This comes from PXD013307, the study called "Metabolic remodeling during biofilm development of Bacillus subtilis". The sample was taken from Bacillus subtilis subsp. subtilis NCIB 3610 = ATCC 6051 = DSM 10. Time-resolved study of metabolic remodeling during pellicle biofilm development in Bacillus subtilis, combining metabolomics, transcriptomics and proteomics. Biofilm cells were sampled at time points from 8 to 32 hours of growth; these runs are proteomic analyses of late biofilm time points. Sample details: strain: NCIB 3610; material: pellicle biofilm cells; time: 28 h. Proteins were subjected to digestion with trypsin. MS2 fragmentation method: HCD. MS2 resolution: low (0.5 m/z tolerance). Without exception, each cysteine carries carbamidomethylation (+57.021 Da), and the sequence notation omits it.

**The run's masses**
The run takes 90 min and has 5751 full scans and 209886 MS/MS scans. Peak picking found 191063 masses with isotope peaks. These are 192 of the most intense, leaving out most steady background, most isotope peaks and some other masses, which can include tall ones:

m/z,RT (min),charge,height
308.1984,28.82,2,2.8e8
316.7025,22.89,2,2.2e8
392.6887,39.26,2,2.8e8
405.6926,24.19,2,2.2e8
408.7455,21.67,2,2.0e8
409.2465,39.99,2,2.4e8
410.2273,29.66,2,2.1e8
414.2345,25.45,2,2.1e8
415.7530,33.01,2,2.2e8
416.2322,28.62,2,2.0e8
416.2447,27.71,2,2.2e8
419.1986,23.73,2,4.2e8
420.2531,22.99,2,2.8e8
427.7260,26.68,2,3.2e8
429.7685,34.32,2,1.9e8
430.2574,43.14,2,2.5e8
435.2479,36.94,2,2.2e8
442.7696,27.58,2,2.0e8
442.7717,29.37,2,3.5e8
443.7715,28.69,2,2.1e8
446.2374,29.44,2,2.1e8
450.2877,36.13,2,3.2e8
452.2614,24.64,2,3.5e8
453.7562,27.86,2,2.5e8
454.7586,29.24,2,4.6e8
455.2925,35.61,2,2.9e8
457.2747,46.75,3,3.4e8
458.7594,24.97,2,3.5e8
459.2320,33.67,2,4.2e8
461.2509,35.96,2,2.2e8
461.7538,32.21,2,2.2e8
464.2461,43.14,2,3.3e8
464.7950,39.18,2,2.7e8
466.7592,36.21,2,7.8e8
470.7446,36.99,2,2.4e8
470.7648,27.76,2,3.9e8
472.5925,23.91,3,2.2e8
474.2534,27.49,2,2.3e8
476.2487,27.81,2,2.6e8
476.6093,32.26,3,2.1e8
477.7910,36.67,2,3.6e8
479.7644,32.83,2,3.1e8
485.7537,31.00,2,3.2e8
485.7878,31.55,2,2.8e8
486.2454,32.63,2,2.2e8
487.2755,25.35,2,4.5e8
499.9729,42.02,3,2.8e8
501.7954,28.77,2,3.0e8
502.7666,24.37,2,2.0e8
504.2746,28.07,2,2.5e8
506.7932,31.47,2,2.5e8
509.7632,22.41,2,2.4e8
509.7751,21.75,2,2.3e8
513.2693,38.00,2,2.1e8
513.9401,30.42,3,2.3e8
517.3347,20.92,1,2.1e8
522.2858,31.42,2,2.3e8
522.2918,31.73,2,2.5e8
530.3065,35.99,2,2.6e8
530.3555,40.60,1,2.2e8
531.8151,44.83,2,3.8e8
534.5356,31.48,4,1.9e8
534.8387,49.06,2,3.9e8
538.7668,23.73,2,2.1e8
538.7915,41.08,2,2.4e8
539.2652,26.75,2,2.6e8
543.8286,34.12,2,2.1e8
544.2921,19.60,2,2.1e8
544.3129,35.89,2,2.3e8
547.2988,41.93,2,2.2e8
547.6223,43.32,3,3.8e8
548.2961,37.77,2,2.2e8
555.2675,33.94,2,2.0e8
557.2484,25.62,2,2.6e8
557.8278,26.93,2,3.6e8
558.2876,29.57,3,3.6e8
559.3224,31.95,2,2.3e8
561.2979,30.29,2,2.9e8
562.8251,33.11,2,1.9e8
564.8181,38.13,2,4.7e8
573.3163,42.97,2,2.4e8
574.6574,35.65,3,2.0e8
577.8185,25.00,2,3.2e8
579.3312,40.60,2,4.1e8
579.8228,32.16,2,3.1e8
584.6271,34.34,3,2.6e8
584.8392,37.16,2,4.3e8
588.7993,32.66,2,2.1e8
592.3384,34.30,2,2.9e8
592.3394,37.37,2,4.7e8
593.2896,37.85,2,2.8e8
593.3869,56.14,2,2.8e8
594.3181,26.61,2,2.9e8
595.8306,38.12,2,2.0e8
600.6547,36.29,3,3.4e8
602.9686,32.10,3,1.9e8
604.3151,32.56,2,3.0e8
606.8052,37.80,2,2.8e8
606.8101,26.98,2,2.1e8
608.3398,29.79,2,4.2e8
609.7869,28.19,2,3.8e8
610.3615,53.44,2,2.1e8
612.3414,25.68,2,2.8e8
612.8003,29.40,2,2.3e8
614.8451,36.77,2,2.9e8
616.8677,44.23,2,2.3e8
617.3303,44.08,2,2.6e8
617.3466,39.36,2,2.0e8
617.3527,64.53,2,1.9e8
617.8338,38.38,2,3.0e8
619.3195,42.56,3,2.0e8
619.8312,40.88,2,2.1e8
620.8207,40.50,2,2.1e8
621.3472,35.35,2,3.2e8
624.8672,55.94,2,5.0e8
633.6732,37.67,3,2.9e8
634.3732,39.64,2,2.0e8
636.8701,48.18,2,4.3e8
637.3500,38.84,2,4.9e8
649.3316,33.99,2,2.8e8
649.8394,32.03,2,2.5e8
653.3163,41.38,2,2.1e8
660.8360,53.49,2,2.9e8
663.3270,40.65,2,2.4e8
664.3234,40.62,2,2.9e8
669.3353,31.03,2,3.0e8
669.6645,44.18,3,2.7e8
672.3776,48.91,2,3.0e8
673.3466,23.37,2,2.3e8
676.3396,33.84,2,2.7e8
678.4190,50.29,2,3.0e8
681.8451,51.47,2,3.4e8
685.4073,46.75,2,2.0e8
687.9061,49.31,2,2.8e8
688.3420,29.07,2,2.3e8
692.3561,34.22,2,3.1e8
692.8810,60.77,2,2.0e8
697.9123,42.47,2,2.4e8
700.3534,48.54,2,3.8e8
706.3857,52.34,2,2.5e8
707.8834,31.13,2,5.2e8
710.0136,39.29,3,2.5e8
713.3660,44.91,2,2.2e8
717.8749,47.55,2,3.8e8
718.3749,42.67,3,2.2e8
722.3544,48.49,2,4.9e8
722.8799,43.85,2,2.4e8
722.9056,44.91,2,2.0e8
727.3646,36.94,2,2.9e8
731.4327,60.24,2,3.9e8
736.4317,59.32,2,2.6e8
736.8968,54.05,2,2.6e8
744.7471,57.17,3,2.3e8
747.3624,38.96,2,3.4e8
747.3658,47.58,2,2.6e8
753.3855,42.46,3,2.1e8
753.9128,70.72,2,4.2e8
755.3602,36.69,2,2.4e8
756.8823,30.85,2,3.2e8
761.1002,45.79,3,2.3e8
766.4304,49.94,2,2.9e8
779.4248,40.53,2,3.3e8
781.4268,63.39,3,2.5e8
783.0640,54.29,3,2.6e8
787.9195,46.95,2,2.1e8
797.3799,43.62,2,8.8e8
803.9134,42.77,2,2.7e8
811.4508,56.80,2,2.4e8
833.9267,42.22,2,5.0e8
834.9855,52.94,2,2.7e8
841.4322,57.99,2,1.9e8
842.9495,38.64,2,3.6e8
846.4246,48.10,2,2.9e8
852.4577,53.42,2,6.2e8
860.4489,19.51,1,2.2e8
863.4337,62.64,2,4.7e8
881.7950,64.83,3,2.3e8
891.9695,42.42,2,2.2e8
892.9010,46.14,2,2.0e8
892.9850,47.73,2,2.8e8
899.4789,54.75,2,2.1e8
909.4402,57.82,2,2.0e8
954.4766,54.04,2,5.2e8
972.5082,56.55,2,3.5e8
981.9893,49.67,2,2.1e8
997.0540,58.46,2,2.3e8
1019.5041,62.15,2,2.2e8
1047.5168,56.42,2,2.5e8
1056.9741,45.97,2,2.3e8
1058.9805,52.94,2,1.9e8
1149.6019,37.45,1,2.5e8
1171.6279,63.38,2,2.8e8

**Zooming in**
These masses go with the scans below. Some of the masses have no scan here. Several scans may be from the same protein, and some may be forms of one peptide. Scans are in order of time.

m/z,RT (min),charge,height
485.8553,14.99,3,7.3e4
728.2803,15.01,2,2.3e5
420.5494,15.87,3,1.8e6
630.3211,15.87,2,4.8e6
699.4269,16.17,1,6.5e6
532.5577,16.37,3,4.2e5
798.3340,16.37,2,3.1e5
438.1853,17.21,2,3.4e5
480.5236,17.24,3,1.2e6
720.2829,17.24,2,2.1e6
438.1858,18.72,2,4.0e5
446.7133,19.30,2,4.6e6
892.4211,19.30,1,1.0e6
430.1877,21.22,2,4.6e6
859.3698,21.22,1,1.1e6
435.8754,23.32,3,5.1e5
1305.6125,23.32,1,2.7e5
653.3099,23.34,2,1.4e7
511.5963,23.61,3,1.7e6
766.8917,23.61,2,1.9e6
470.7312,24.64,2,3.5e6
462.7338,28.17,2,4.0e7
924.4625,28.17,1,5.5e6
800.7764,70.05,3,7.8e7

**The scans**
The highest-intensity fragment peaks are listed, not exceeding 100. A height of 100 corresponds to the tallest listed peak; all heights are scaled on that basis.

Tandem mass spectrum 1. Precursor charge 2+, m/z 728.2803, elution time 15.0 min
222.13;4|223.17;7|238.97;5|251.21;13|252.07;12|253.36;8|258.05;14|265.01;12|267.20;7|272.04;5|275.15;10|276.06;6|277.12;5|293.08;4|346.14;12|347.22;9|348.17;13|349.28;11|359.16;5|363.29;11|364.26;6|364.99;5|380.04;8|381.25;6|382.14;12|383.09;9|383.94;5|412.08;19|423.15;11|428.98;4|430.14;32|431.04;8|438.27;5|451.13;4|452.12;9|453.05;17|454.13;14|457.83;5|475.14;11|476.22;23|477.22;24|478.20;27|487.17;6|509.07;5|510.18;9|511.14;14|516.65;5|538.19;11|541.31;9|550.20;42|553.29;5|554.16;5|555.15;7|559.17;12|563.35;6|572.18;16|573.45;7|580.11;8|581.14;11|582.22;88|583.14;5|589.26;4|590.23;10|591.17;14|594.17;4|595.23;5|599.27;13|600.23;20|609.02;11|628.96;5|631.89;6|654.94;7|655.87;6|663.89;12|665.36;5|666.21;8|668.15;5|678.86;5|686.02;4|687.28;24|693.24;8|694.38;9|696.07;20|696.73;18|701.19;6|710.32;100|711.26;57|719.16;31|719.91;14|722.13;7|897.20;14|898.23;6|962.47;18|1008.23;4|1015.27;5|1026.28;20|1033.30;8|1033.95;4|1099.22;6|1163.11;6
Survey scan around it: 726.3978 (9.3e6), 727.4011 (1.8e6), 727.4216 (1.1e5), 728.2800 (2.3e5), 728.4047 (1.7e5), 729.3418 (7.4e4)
Annotated peaks: y3 +M(+15.99)EK 423.15, y4 +D 538.19, y5 +A 609.02, y7 +CQ 897.20, y8 +E 1026.28, y9++ +H 582.22, y10++ +Y 663.89, b2 +EY 293.08, b3 +H 430.14, b4 +E 559.17, b8 1033.30, y2-H2O 258.05, y8-H2O 1008.23, b2-H2O 275.15, b3-H2O 412.08, b5-H2O 701.19, b8-H2O 1015.27, a2 265.01, b3 13C 431.04, y7 13C 898.23
Sequence: EYHECQADM(+15.99)EK
P(correct): 0.99
Protein: Phage shock protein A homolog (ydjF, P54617)

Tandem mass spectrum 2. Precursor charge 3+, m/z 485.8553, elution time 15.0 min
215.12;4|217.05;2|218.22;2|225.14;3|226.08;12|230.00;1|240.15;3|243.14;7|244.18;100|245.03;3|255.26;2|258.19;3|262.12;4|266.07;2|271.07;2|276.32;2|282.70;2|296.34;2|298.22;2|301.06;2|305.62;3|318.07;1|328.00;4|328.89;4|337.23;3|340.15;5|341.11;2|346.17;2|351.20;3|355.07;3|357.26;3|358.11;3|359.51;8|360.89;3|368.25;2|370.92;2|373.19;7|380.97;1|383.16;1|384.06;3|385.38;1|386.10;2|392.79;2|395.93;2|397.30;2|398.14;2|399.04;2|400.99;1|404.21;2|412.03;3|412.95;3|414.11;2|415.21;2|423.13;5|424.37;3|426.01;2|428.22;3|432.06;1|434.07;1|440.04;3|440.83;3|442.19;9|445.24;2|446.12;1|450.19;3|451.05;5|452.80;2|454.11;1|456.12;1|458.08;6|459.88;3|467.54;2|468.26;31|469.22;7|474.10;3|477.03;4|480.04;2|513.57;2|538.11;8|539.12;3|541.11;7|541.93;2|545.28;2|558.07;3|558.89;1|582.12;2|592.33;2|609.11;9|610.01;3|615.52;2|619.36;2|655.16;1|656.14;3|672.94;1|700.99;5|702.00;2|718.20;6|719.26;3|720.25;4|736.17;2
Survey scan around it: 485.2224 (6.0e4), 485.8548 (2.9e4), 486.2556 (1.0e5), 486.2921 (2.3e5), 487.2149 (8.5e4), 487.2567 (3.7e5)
The same neutral mass as scan 1, at another charge and at about the same time. Shared peaks include scan 1's y3, y4 and y5.
Annotated peaks: y3 +M(+15.99)EK 423.13, y4 +D 538.11, y5 +A 609.11, y4 13C 539.12, y5 13C 610.01
Sequence: EYHECQADM(+15.99)EK
P(correct): 0.99
Protein: Phage shock protein A homolog (ydjF, P54617)

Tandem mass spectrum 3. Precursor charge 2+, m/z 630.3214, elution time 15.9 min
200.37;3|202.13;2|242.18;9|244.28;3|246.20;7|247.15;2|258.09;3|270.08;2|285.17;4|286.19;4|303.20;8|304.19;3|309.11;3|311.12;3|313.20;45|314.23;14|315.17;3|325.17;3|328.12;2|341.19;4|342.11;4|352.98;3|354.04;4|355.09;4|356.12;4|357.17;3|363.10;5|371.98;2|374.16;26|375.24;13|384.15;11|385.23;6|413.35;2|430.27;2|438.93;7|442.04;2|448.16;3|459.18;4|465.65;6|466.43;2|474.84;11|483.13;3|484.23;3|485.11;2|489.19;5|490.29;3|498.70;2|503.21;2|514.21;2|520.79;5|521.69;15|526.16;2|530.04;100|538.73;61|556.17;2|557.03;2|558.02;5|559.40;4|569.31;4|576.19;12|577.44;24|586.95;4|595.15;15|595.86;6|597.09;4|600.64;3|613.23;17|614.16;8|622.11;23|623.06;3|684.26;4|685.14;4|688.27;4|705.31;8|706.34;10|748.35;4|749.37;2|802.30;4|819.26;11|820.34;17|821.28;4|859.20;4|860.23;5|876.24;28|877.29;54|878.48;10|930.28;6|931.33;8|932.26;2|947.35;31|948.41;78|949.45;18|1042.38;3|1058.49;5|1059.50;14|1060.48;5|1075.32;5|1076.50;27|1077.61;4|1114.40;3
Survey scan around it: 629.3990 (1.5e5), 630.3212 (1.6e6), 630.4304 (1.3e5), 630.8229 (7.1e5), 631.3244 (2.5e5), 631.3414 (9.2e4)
Annotated peaks: y2 +RK 303.20, y3 +A 374.16, y4 +D 489.19, y5 +S 576.19, y6 +E 705.31, y7 +N 819.26, y8 +G 876.24, y9 +A 947.35, y10++ +Q 538.73, b3 +ALQ 313.20, b4 +A 384.15, b7 +GNE 684.26, y6-NH3 688.27, y7-NH3 802.30
Sequence: ALQAGNESDARK
P(correct): 0.99
Protein: Phage shock protein A homolog (ydjF, P54617)

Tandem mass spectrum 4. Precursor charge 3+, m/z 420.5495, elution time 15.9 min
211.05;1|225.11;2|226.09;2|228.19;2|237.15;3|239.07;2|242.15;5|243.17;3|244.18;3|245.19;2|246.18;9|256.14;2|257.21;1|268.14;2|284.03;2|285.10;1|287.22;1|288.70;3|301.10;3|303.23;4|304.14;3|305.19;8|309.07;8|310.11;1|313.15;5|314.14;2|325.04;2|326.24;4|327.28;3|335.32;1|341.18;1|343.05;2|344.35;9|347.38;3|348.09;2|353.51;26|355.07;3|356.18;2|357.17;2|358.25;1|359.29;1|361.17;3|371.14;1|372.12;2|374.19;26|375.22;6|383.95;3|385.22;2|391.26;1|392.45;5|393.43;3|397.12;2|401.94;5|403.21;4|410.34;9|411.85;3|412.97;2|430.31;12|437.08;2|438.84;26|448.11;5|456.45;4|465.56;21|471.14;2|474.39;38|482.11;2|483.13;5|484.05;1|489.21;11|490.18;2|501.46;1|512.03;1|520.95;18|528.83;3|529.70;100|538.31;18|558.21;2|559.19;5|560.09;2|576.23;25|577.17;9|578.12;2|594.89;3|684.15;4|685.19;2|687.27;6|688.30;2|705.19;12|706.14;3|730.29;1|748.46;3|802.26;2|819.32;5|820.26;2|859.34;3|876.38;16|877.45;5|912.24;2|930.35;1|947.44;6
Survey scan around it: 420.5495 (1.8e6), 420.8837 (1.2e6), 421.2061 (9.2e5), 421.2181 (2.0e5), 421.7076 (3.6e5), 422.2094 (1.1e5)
The same neutral mass as scan 3, at another charge and at about the same time. Recurring here: that scan's y3, y4, y5, y6, y7, y8, y9 and y10++.
Annotated peaks: y2 +RK 303.23, y3 +A 374.19, y4 +D 489.21, y5 +S 576.23, y6 +E 705.19, y7 +N 819.32, y7++ 410.34, y8 +G 876.38, y8++ 438.84, y9 +A 947.44, y9++ 474.39, y10++ +Q 538.31, y11++ +L 594.89, b3 +ALQ 313.15, y5-H2O 558.21, y5-NH3 559.19, y6-H2O++ 344.35, y10-H2O++ or y10-NH3++ 529.70, y3 13C 375.22, y4 13C 490.18, y5-NH3 13C 560.09, y5 13C 577.17, y6 13C 706.14, y7 13C 820.26, y8 13C 877.45
Sequence: ALQAGNESDARK
P(correct): 0.99
Protein: Phage shock protein A homolog (ydjF, P54617)

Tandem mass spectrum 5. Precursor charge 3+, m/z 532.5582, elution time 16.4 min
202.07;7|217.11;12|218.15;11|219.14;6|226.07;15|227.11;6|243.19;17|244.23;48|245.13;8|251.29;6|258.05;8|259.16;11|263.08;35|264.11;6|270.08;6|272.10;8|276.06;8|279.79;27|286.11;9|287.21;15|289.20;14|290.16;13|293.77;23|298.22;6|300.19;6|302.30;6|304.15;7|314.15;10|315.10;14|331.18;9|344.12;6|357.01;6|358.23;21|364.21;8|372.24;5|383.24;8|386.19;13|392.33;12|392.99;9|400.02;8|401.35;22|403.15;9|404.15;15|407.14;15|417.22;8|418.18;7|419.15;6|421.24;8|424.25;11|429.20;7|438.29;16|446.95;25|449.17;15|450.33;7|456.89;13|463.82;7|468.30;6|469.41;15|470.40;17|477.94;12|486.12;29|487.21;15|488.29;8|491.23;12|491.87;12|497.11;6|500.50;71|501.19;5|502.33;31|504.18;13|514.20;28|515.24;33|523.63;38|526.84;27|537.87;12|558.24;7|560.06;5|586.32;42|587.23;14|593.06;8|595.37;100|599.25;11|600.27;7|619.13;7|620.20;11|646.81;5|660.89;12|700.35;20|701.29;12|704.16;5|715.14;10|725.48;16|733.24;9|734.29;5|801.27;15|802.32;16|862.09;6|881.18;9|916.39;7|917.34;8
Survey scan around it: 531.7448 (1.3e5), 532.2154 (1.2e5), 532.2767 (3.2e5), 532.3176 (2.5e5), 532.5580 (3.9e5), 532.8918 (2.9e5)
Annotated peaks: y2 +EK 276.06, y3 +M 407.14, y5 +AD 593.06, b2 +RE 286.11, b3 +Y 449.17, b4 +H 586.32, b4++ 293.77, b5++ +E 358.23, b6++ +C 438.29, b7++ +Q 502.33, b8++ +A 537.87, b9++ +D 595.37, b10++ +M 660.89, b11++ +E 725.48, y2-NH3 259.16, y4-H2O 504.18, a3 421.24, prec-H2O+++ 526.84, b4 13C 587.23
Sequence: REYHECQADMEK
P(correct): 0.99
Protein: Phage shock protein A homolog (ydjF, P54617)

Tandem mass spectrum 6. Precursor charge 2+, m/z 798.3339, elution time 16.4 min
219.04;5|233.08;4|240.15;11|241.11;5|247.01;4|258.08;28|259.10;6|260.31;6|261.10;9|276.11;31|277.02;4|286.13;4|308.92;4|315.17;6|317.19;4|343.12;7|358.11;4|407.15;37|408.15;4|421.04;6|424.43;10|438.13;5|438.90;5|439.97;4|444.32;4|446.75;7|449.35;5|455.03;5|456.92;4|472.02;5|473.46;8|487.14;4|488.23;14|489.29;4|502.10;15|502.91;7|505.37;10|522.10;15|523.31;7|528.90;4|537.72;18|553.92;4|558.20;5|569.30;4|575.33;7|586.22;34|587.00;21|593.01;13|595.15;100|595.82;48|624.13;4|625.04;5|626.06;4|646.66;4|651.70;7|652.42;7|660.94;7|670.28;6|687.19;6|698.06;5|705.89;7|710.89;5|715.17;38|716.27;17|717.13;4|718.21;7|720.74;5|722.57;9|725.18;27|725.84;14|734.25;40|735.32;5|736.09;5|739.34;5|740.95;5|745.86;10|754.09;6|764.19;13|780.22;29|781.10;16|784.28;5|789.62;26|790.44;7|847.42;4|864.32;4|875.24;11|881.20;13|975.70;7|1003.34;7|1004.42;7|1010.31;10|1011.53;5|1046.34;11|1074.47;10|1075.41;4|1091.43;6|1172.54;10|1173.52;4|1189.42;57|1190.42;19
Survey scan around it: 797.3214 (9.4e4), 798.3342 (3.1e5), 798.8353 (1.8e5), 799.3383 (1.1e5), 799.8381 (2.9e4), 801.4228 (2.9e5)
The same neutral mass as scan 5, at another charge and at about the same time. Shared peaks include that scan's b2, b4, b7++, b8++, b9++, b11++, y2 and y3.
Annotated peaks: y2 +EK 276.11, y3 +M 407.15, y4 +D 522.10, y7 +CQA 881.20, y8 +E 1010.31, b2 +RE 286.13, b4 +YH 586.22, b5 +E 715.17, b6 +C 875.24, b7 +Q 1003.34, b7++ 502.10, b8 +A 1074.47, b8++ 537.72, b9 +D 1189.42, b9++ 595.15, b11++ +ME 725.18, y7-NH3 864.32, a3 421.04, a4 558.20, a5 687.19, a8 1046.34, a2 or y2-H2O 258.08, y3 13C 408.15, b5 13C 716.27, b8 13C 1075.41, b9 13C 1190.42
Sequence: REYHECQADMEK
P(correct): 0.99
Protein: Phage shock protein A homolog (ydjF, P54617)

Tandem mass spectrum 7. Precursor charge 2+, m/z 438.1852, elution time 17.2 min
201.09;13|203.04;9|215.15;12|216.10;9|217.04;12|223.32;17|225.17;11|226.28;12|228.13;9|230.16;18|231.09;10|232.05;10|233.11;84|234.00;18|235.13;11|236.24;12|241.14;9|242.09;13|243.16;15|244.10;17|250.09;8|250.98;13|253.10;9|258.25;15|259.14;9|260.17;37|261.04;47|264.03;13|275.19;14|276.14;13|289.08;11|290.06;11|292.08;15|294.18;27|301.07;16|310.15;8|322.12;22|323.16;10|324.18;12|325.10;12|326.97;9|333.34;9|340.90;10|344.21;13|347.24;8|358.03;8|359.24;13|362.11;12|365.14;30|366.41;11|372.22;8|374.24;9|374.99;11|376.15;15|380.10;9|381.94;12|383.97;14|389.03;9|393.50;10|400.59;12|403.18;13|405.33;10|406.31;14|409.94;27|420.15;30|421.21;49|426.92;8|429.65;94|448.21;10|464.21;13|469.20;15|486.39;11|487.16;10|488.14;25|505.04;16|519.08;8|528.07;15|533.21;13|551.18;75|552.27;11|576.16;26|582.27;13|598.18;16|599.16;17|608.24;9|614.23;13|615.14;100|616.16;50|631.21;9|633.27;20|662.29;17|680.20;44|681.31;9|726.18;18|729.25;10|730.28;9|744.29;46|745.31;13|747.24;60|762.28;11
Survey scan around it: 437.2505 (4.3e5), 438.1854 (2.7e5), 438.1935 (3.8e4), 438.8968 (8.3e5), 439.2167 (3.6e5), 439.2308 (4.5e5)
Annotated peaks: y2 +M(+15.99)K 294.18, y3 +A 365.14, y5 +SY 615.14, y6 +E 744.29, b2 +ME 261.04, b5 +SYA 582.27, b6 +M(+15.99) 729.25, a2 233.11, y5 13C 616.16, y6 13C 745.31
Sequence: MESYAM(+15.99)K
P(correct): 0.99
Protein: Phage shock protein A homolog (ydjF, P54617)

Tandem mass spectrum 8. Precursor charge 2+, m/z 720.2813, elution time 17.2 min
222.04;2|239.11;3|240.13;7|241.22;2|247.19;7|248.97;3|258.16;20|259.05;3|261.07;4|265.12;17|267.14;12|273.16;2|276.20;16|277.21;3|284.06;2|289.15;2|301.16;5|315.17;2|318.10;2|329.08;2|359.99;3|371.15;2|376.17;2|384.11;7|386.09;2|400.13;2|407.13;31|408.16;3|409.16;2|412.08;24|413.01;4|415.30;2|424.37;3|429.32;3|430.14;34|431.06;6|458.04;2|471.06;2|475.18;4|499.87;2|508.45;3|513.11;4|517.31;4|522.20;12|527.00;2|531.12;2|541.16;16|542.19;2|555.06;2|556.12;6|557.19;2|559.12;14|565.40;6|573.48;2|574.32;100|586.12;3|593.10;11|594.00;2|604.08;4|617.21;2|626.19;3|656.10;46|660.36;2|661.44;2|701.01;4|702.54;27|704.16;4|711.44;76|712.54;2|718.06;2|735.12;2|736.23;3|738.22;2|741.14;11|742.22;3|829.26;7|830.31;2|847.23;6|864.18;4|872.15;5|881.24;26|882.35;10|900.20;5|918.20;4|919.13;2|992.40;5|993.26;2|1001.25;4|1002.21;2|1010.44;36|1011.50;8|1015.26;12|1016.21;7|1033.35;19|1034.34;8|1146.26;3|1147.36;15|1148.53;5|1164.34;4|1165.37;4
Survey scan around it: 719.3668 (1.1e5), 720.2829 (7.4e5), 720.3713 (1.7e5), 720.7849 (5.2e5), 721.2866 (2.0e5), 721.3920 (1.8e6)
Compared with scan 2, the neutral mass is about 16.00 Da lighter. Moved by the same mass: that scan's y3 to 407.13, y4 to 522.20, y5 to 593.10.
Annotated peaks: y2 +EK 276.20, y3 +M 407.13, y4 +D 522.20, y5 +A 593.10, y7 +CQ 881.24, y8 +E 1010.44, y9 +H 1147.36, y9++ 574.32, y10++ +Y 656.10, b3 +EYH 430.14, b4 +E 559.12, b6 +CQ 847.23, b7 +A 918.20, b8 +D 1033.35, b9 +M 1164.34, y2-H2O 258.16, y8-H2O 992.40, b3-H2O 412.08, b4-H2O 541.16, b6-H2O 829.26, b7-H2O 900.20, b8-H2O 1015.26, b9-H2O 1146.26, a2 265.12, a4 531.12, prec-H2O++ 711.44, y3 13C 408.16, b3-H2O 13C 413.01, b3 13C 431.06, y5 13C 594.00, y7 13C 882.35, b7 13C 919.13, y8 13C 1011.50, b8 13C 1034.34, y9 13C 1148.53, b9 13C 1165.37
Sequence: EYHECQADMEK
P(correct): 0.99
Protein: Phage shock protein A homolog (ydjF, P54617)

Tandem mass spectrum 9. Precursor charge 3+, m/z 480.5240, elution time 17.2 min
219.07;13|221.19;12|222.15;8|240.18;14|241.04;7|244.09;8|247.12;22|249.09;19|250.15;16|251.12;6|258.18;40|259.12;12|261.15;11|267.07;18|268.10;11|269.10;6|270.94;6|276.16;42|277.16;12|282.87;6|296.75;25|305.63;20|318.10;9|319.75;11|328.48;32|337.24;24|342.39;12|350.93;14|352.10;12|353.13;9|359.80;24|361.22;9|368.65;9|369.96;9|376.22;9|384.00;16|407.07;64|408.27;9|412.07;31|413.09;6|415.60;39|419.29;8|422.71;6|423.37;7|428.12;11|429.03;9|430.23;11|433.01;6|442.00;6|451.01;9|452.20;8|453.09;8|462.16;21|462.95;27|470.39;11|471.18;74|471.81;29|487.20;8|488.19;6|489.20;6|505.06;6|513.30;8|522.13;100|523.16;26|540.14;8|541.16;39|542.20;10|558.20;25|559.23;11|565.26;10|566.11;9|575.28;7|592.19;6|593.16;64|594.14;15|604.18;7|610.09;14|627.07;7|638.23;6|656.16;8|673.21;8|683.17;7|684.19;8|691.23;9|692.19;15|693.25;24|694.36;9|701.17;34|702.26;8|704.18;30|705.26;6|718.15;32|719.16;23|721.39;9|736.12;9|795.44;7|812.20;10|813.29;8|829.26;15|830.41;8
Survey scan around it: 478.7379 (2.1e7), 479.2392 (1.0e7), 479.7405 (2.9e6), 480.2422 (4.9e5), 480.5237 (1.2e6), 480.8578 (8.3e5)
The same neutral mass as scan 8, at another charge and at about the same time. Shared peaks include that scan's y2, y3, y4 and y5.
Annotated peaks: y2 +EK 276.16, y3 +M 407.07, y4 +D 522.13, y5 +A 593.16, y6++ +Q 361.22, b3-H2O 412.07, b4-H2O 541.16, b5-H2O 701.17, b6-H2O 829.26, b3-H2O 13C 413.09, y4 13C 523.16, b4-H2O 13C 542.20, y5 13C 594.14, b5-H2O 13C 702.26, b6-H2O 13C 830.41
Sequence: EYHECQADMEK
P(correct): 0.95
Protein: Phage shock protein A homolog (ydjF, P54617)

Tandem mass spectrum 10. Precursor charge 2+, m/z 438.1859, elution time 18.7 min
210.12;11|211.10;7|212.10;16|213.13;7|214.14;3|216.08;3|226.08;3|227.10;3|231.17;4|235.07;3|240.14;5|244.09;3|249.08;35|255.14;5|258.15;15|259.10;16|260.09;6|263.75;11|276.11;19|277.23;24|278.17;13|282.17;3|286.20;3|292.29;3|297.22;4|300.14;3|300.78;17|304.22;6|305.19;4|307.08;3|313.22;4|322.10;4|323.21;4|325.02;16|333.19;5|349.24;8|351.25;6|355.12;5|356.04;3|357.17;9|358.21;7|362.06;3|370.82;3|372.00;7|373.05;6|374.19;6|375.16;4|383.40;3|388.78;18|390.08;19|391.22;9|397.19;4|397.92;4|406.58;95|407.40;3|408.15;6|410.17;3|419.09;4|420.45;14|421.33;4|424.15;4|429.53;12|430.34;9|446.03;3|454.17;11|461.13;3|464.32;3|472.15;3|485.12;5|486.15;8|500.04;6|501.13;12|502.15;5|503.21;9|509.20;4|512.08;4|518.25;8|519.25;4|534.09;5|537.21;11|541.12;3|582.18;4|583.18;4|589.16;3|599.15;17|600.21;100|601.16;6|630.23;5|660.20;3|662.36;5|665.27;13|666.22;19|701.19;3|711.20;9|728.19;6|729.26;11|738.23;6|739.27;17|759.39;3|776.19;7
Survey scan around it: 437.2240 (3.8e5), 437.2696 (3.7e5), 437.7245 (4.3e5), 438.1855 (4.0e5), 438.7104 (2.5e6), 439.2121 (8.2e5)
Annotated peaks: y3 +AMK 349.24, y5 +SY 599.15, b2 +M(+15.99)E 277.23, b6 729.26, b2-H2O 259.10, b4-H2O 509.20, a2 249.08, b6-H2O or y6-NH3 711.20
Sequence: M(+15.99)ESYAMK
P(correct): 0.90
Protein: Phage shock protein A homolog (ydjF, P54617)

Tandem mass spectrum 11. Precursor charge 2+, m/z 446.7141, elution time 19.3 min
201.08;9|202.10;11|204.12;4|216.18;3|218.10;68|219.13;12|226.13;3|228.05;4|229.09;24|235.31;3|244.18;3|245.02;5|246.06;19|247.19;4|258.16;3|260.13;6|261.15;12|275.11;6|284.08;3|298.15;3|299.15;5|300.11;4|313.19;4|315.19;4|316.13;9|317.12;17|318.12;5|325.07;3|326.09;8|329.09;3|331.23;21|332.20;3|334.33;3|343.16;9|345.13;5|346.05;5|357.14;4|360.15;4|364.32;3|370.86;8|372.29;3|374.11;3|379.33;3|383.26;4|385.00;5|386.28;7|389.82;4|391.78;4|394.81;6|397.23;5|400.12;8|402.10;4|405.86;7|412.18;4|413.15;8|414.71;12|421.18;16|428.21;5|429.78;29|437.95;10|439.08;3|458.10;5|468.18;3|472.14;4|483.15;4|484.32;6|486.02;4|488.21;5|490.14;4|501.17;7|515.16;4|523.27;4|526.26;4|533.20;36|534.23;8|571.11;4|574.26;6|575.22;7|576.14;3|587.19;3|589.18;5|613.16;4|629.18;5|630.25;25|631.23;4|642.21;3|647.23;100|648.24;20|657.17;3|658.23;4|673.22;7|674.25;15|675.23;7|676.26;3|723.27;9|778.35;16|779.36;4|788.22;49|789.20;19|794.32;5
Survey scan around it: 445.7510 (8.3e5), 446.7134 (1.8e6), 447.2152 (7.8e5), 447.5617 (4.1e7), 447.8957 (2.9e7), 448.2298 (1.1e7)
Annotated peaks: y3 +LAK 331.23, y5 +SD 533.20, y6 +N 647.23, y7 +M 778.35, b2 +NM 246.06, b3 +N 360.15, y2-NH3 201.08, y3-H2O 313.19, y4-H2O 428.21, y6-NH3 630.25, b2-H2O 228.05, b2-NH3 229.09, b3-NH3 343.16, b6-NH3 658.23, y2 or a2 218.10, prec-H2O++ 437.95, y5 13C 534.23, y6-NH3 13C 631.23, y6 13C 648.24, y7 13C 779.36
Sequence: NMNSDLAK
P(correct): 0.98
Protein: Phage shock protein A homolog (ydjF, P54617)

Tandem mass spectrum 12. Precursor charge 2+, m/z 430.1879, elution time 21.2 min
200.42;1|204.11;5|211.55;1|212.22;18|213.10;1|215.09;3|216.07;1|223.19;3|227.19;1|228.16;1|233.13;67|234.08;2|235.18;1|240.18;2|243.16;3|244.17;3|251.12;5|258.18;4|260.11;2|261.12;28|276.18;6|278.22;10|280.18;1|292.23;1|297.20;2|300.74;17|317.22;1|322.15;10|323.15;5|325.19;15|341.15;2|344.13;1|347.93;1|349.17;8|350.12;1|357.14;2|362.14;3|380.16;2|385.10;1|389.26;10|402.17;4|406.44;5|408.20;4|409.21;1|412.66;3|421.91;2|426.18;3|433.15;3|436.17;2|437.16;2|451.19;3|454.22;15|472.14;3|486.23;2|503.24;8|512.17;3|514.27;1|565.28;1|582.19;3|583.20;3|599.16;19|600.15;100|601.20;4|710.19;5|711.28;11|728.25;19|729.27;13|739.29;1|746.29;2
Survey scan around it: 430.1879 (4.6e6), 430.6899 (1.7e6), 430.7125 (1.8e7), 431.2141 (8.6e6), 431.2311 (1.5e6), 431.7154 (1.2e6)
Relative to scan 7, the neutral mass is about 15.99 Da lighter. The peaks in common include scan 7's b2. Moved by the same mass: scan 7's y2 to 278.22, y3 to 349.17, y5 to 599.16, y6 to 728.25.
Annotated peaks: y2 +MK 278.22, y3 +A 349.17, y4 +Y 512.17, y5 +S 599.16, y6 +E 728.25, b2 +ME 261.12, y6-NH3 711.28, b2-H2O 243.16, a2 233.13, y3 13C 350.12
Sequence: MESYAMK
P(correct): 0.99
Protein: Phage shock protein A homolog (ydjF, P54617)

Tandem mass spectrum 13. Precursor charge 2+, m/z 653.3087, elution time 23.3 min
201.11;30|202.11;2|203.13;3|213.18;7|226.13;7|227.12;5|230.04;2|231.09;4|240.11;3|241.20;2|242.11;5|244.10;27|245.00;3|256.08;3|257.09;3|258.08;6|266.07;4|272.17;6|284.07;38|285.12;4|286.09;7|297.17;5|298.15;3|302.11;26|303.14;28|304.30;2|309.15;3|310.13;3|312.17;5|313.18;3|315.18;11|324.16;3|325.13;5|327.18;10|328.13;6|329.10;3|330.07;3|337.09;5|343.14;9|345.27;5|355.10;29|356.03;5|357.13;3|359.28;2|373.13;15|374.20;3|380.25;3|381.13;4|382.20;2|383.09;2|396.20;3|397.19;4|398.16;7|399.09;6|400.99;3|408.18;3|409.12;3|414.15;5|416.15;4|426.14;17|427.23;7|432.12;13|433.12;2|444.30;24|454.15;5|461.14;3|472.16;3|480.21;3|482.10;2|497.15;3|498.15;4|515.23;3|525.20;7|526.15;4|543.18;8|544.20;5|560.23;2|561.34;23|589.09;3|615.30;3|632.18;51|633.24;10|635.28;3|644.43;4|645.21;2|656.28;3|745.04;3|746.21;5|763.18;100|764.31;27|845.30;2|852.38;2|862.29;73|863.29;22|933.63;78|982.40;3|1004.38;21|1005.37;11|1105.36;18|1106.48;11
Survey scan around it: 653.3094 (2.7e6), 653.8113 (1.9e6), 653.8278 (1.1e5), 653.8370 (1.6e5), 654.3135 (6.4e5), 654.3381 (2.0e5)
Annotated peaks: y2 +QR 303.14, y3 +E 432.12, y4 +E 561.34, y5 +A 632.18, y6 +M 763.18, y7 +V 862.29, y8 +A 933.63, y9 +A 1004.38, y10 +T 1105.36, b2 +AE 201.11, b3 +T 302.11, b4 +A 373.13, b5 +A 444.30, y2-NH3 286.09, y3-H2O 414.15, y7-NH3 845.30, b3-H2O 284.07, b4-H2O 355.10, b5-H2O 426.14, b6-H2O 525.20, b7-H2O 656.28, a5 416.15, b4-H2O 13C 356.03, b4 13C 374.20, y3 13C 433.12, y5 13C 633.24, y6 13C 764.31, y7 13C 863.29, y9 13C 1005.37, y10 13C 1106.48
Sequence: AETAAVMAEEQR
P(correct): 0.99
Protein: Phage shock protein A homolog (ydjF, P54617)

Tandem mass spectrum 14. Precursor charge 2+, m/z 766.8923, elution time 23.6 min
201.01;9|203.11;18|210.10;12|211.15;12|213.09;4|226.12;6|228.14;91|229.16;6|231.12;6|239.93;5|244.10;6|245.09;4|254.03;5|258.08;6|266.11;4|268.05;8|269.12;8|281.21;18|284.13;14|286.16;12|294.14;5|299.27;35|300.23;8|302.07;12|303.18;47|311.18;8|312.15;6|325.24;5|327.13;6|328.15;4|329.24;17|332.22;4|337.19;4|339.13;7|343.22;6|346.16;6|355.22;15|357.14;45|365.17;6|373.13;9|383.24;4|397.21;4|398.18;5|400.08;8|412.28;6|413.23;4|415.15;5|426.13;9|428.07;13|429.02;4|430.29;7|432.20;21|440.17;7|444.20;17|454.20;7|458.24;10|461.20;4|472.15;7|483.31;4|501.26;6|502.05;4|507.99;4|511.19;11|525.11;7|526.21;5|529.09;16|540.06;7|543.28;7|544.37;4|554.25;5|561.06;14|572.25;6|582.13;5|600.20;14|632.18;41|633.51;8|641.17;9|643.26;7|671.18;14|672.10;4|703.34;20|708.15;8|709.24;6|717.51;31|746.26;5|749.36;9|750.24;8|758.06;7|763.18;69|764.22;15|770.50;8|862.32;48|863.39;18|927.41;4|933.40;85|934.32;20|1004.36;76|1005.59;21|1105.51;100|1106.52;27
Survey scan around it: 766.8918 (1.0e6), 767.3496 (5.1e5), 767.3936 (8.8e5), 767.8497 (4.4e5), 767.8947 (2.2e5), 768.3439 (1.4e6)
Compared with scan 13, this peptide measures about 227.17 Da heavier. Recurring here: that scan's y3, y4, y5, y6, y7, y8, y9 and y10. Moved by the same mass: that scan's b2 to 428.07 (b4 here), b3 to 529.09 (b5 here), b4 to 600.20 (b6 here), b5 to 671.18 (b7 here).
Annotated peaks: y2 +QR 303.18, y3 +E 432.20, y4 +E 561.06, y5 +A 632.18, y6 +M 763.18, y7 +V 862.32, y8 +A 933.40, y9 +A 1004.36, y10 +T 1105.51, y13++ +KAE 717.51, b2 +VK 228.14, b3 +A 299.27, b4 +E 428.07, b5 +T 529.09, b6 +A 600.20, b7 +A 671.18, b8 +V 770.50, y2-NH3 286.16, y3-NH3 415.15, y4-H2O 543.28, y6-NH3 746.26, b2-H2O 210.10, b2-NH3 211.15, b3-H2O 281.21, b5-H2O 511.19, b6-H2O 582.13, a4 400.08, a5 501.26, a6 572.25, b4 13C 429.02, b7 13C 672.10, y6 13C 764.22, y7 13C 863.39, y8 13C 934.32, y10 13C 1106.52
Sequence: VKAETAAVMAEEQR
P(correct): 0.99
Protein: Phage shock protein A homolog (ydjF, P54617)

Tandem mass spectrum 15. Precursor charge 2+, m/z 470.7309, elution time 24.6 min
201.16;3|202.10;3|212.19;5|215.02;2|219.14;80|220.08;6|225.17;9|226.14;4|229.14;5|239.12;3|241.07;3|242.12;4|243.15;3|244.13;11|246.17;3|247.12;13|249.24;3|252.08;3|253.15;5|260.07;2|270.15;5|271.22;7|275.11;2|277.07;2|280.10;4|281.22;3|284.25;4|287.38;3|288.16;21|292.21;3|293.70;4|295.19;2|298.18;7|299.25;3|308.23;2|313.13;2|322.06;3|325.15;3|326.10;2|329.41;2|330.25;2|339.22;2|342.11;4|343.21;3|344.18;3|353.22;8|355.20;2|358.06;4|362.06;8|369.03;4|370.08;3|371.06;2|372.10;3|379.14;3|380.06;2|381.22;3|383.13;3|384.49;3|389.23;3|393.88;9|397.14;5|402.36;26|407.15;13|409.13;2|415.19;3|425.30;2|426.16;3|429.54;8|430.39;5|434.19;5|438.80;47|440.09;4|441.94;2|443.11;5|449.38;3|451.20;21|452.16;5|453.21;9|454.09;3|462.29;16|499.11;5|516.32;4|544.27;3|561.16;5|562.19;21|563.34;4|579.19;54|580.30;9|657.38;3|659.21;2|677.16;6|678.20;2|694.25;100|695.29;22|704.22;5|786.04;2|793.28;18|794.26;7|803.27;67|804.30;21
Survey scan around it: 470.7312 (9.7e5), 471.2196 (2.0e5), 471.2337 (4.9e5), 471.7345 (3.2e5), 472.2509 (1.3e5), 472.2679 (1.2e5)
Annotated peaks: y2 +LR 288.16, y3 +Y 451.20, y4 +Q 579.19, y5 +D 694.25, y6 +V 793.28, b2 +M(+15.99)V 247.12, b3 +D 362.06, y2-H2O 270.15, y3-NH3 434.19, y4-NH3 562.19, a2 219.14, y3 13C 452.16, y4-NH3 13C 563.34, y4 13C 580.30, y5 13C 695.29, y6 13C 794.26
Sequence: M(+15.99)VDQYLR
P(correct): 0.95
Protein: Phage shock protein A homolog (ydjF, P54617)

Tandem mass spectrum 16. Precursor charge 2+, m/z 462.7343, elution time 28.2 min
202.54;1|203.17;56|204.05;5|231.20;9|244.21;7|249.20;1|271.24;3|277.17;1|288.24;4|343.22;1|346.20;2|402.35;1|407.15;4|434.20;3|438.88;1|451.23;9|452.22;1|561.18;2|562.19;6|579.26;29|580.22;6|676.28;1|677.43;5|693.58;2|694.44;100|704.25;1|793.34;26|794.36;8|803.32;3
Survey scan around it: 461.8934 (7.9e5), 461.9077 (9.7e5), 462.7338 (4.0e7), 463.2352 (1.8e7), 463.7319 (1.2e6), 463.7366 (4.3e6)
Compared with scan 15, this peptide measures about 15.99 Da lighter. Recurring here: scan 15's y2, y3, y4, y5 and y6. Moved by the same mass: that scan's b2 to 231.20, b3 to 346.20.
Annotated peaks: y2 +LR 288.24, y3 +Y 451.23, y4 +Q 579.26, y5 +D 694.44, y6 +V 793.34, b2 +MV 231.20, b3 +D 346.20, y2-NH3 271.24, y3-NH3 434.20, y4-NH3 562.19, y5-NH3 677.43, a2 203.17, y3 13C 452.22, y4 13C 580.22, y6 13C 794.36
Sequence: MVDQYLR
P(correct): 0.99
Protein: Phage shock protein A homolog (ydjF, P54617)

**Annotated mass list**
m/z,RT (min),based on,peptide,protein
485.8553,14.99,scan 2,EYHECQADM(+15.99)EK,ydjF
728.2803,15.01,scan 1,EYHECQADM(+15.99)EK,ydjF
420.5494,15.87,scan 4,ALQAGNESDARK,ydjF
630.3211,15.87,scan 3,ALQAGNESDARK,ydjF
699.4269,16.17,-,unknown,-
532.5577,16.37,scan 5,REYHECQADMEK,ydjF
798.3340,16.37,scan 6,REYHECQADMEK,ydjF
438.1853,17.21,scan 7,MESYAM(+15.99)K,ydjF
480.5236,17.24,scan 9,EYHECQADMEK,ydjF
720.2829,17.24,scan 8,EYHECQADMEK,ydjF
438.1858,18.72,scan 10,M(+15.99)ESYAMK,ydjF
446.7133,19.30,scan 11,NMNSDLAK,ydjF
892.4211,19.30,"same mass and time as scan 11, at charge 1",NMNSDLAK,ydjF
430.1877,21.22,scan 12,MESYAMK,ydjF
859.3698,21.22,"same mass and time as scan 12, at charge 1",MESYAMK,ydjF
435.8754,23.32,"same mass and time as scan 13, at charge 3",AETAAVMAEEQR,ydjF
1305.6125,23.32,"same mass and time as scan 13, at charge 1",AETAAVMAEEQR,ydjF
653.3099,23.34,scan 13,AETAAVMAEEQR,ydjF
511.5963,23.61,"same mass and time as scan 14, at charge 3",VKAETAAVMAEEQR,ydjF
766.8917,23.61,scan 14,VKAETAAVMAEEQR,ydjF
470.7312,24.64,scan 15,M(+15.99)VDQYLR,ydjF
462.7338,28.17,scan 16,MVDQYLR,ydjF
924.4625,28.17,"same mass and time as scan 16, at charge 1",MVDQYLR,ydjF
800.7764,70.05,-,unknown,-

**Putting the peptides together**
- Scans 1, 2, 3, 4, 5, 6, 7, 8, 9, 10, 11, 12, 13, 14, 15 and 16: 8 peptides of Phage shock protein A homolog (ydjF, P54617). These scans cover residues 28-56 and 59-89 of its 227 residues.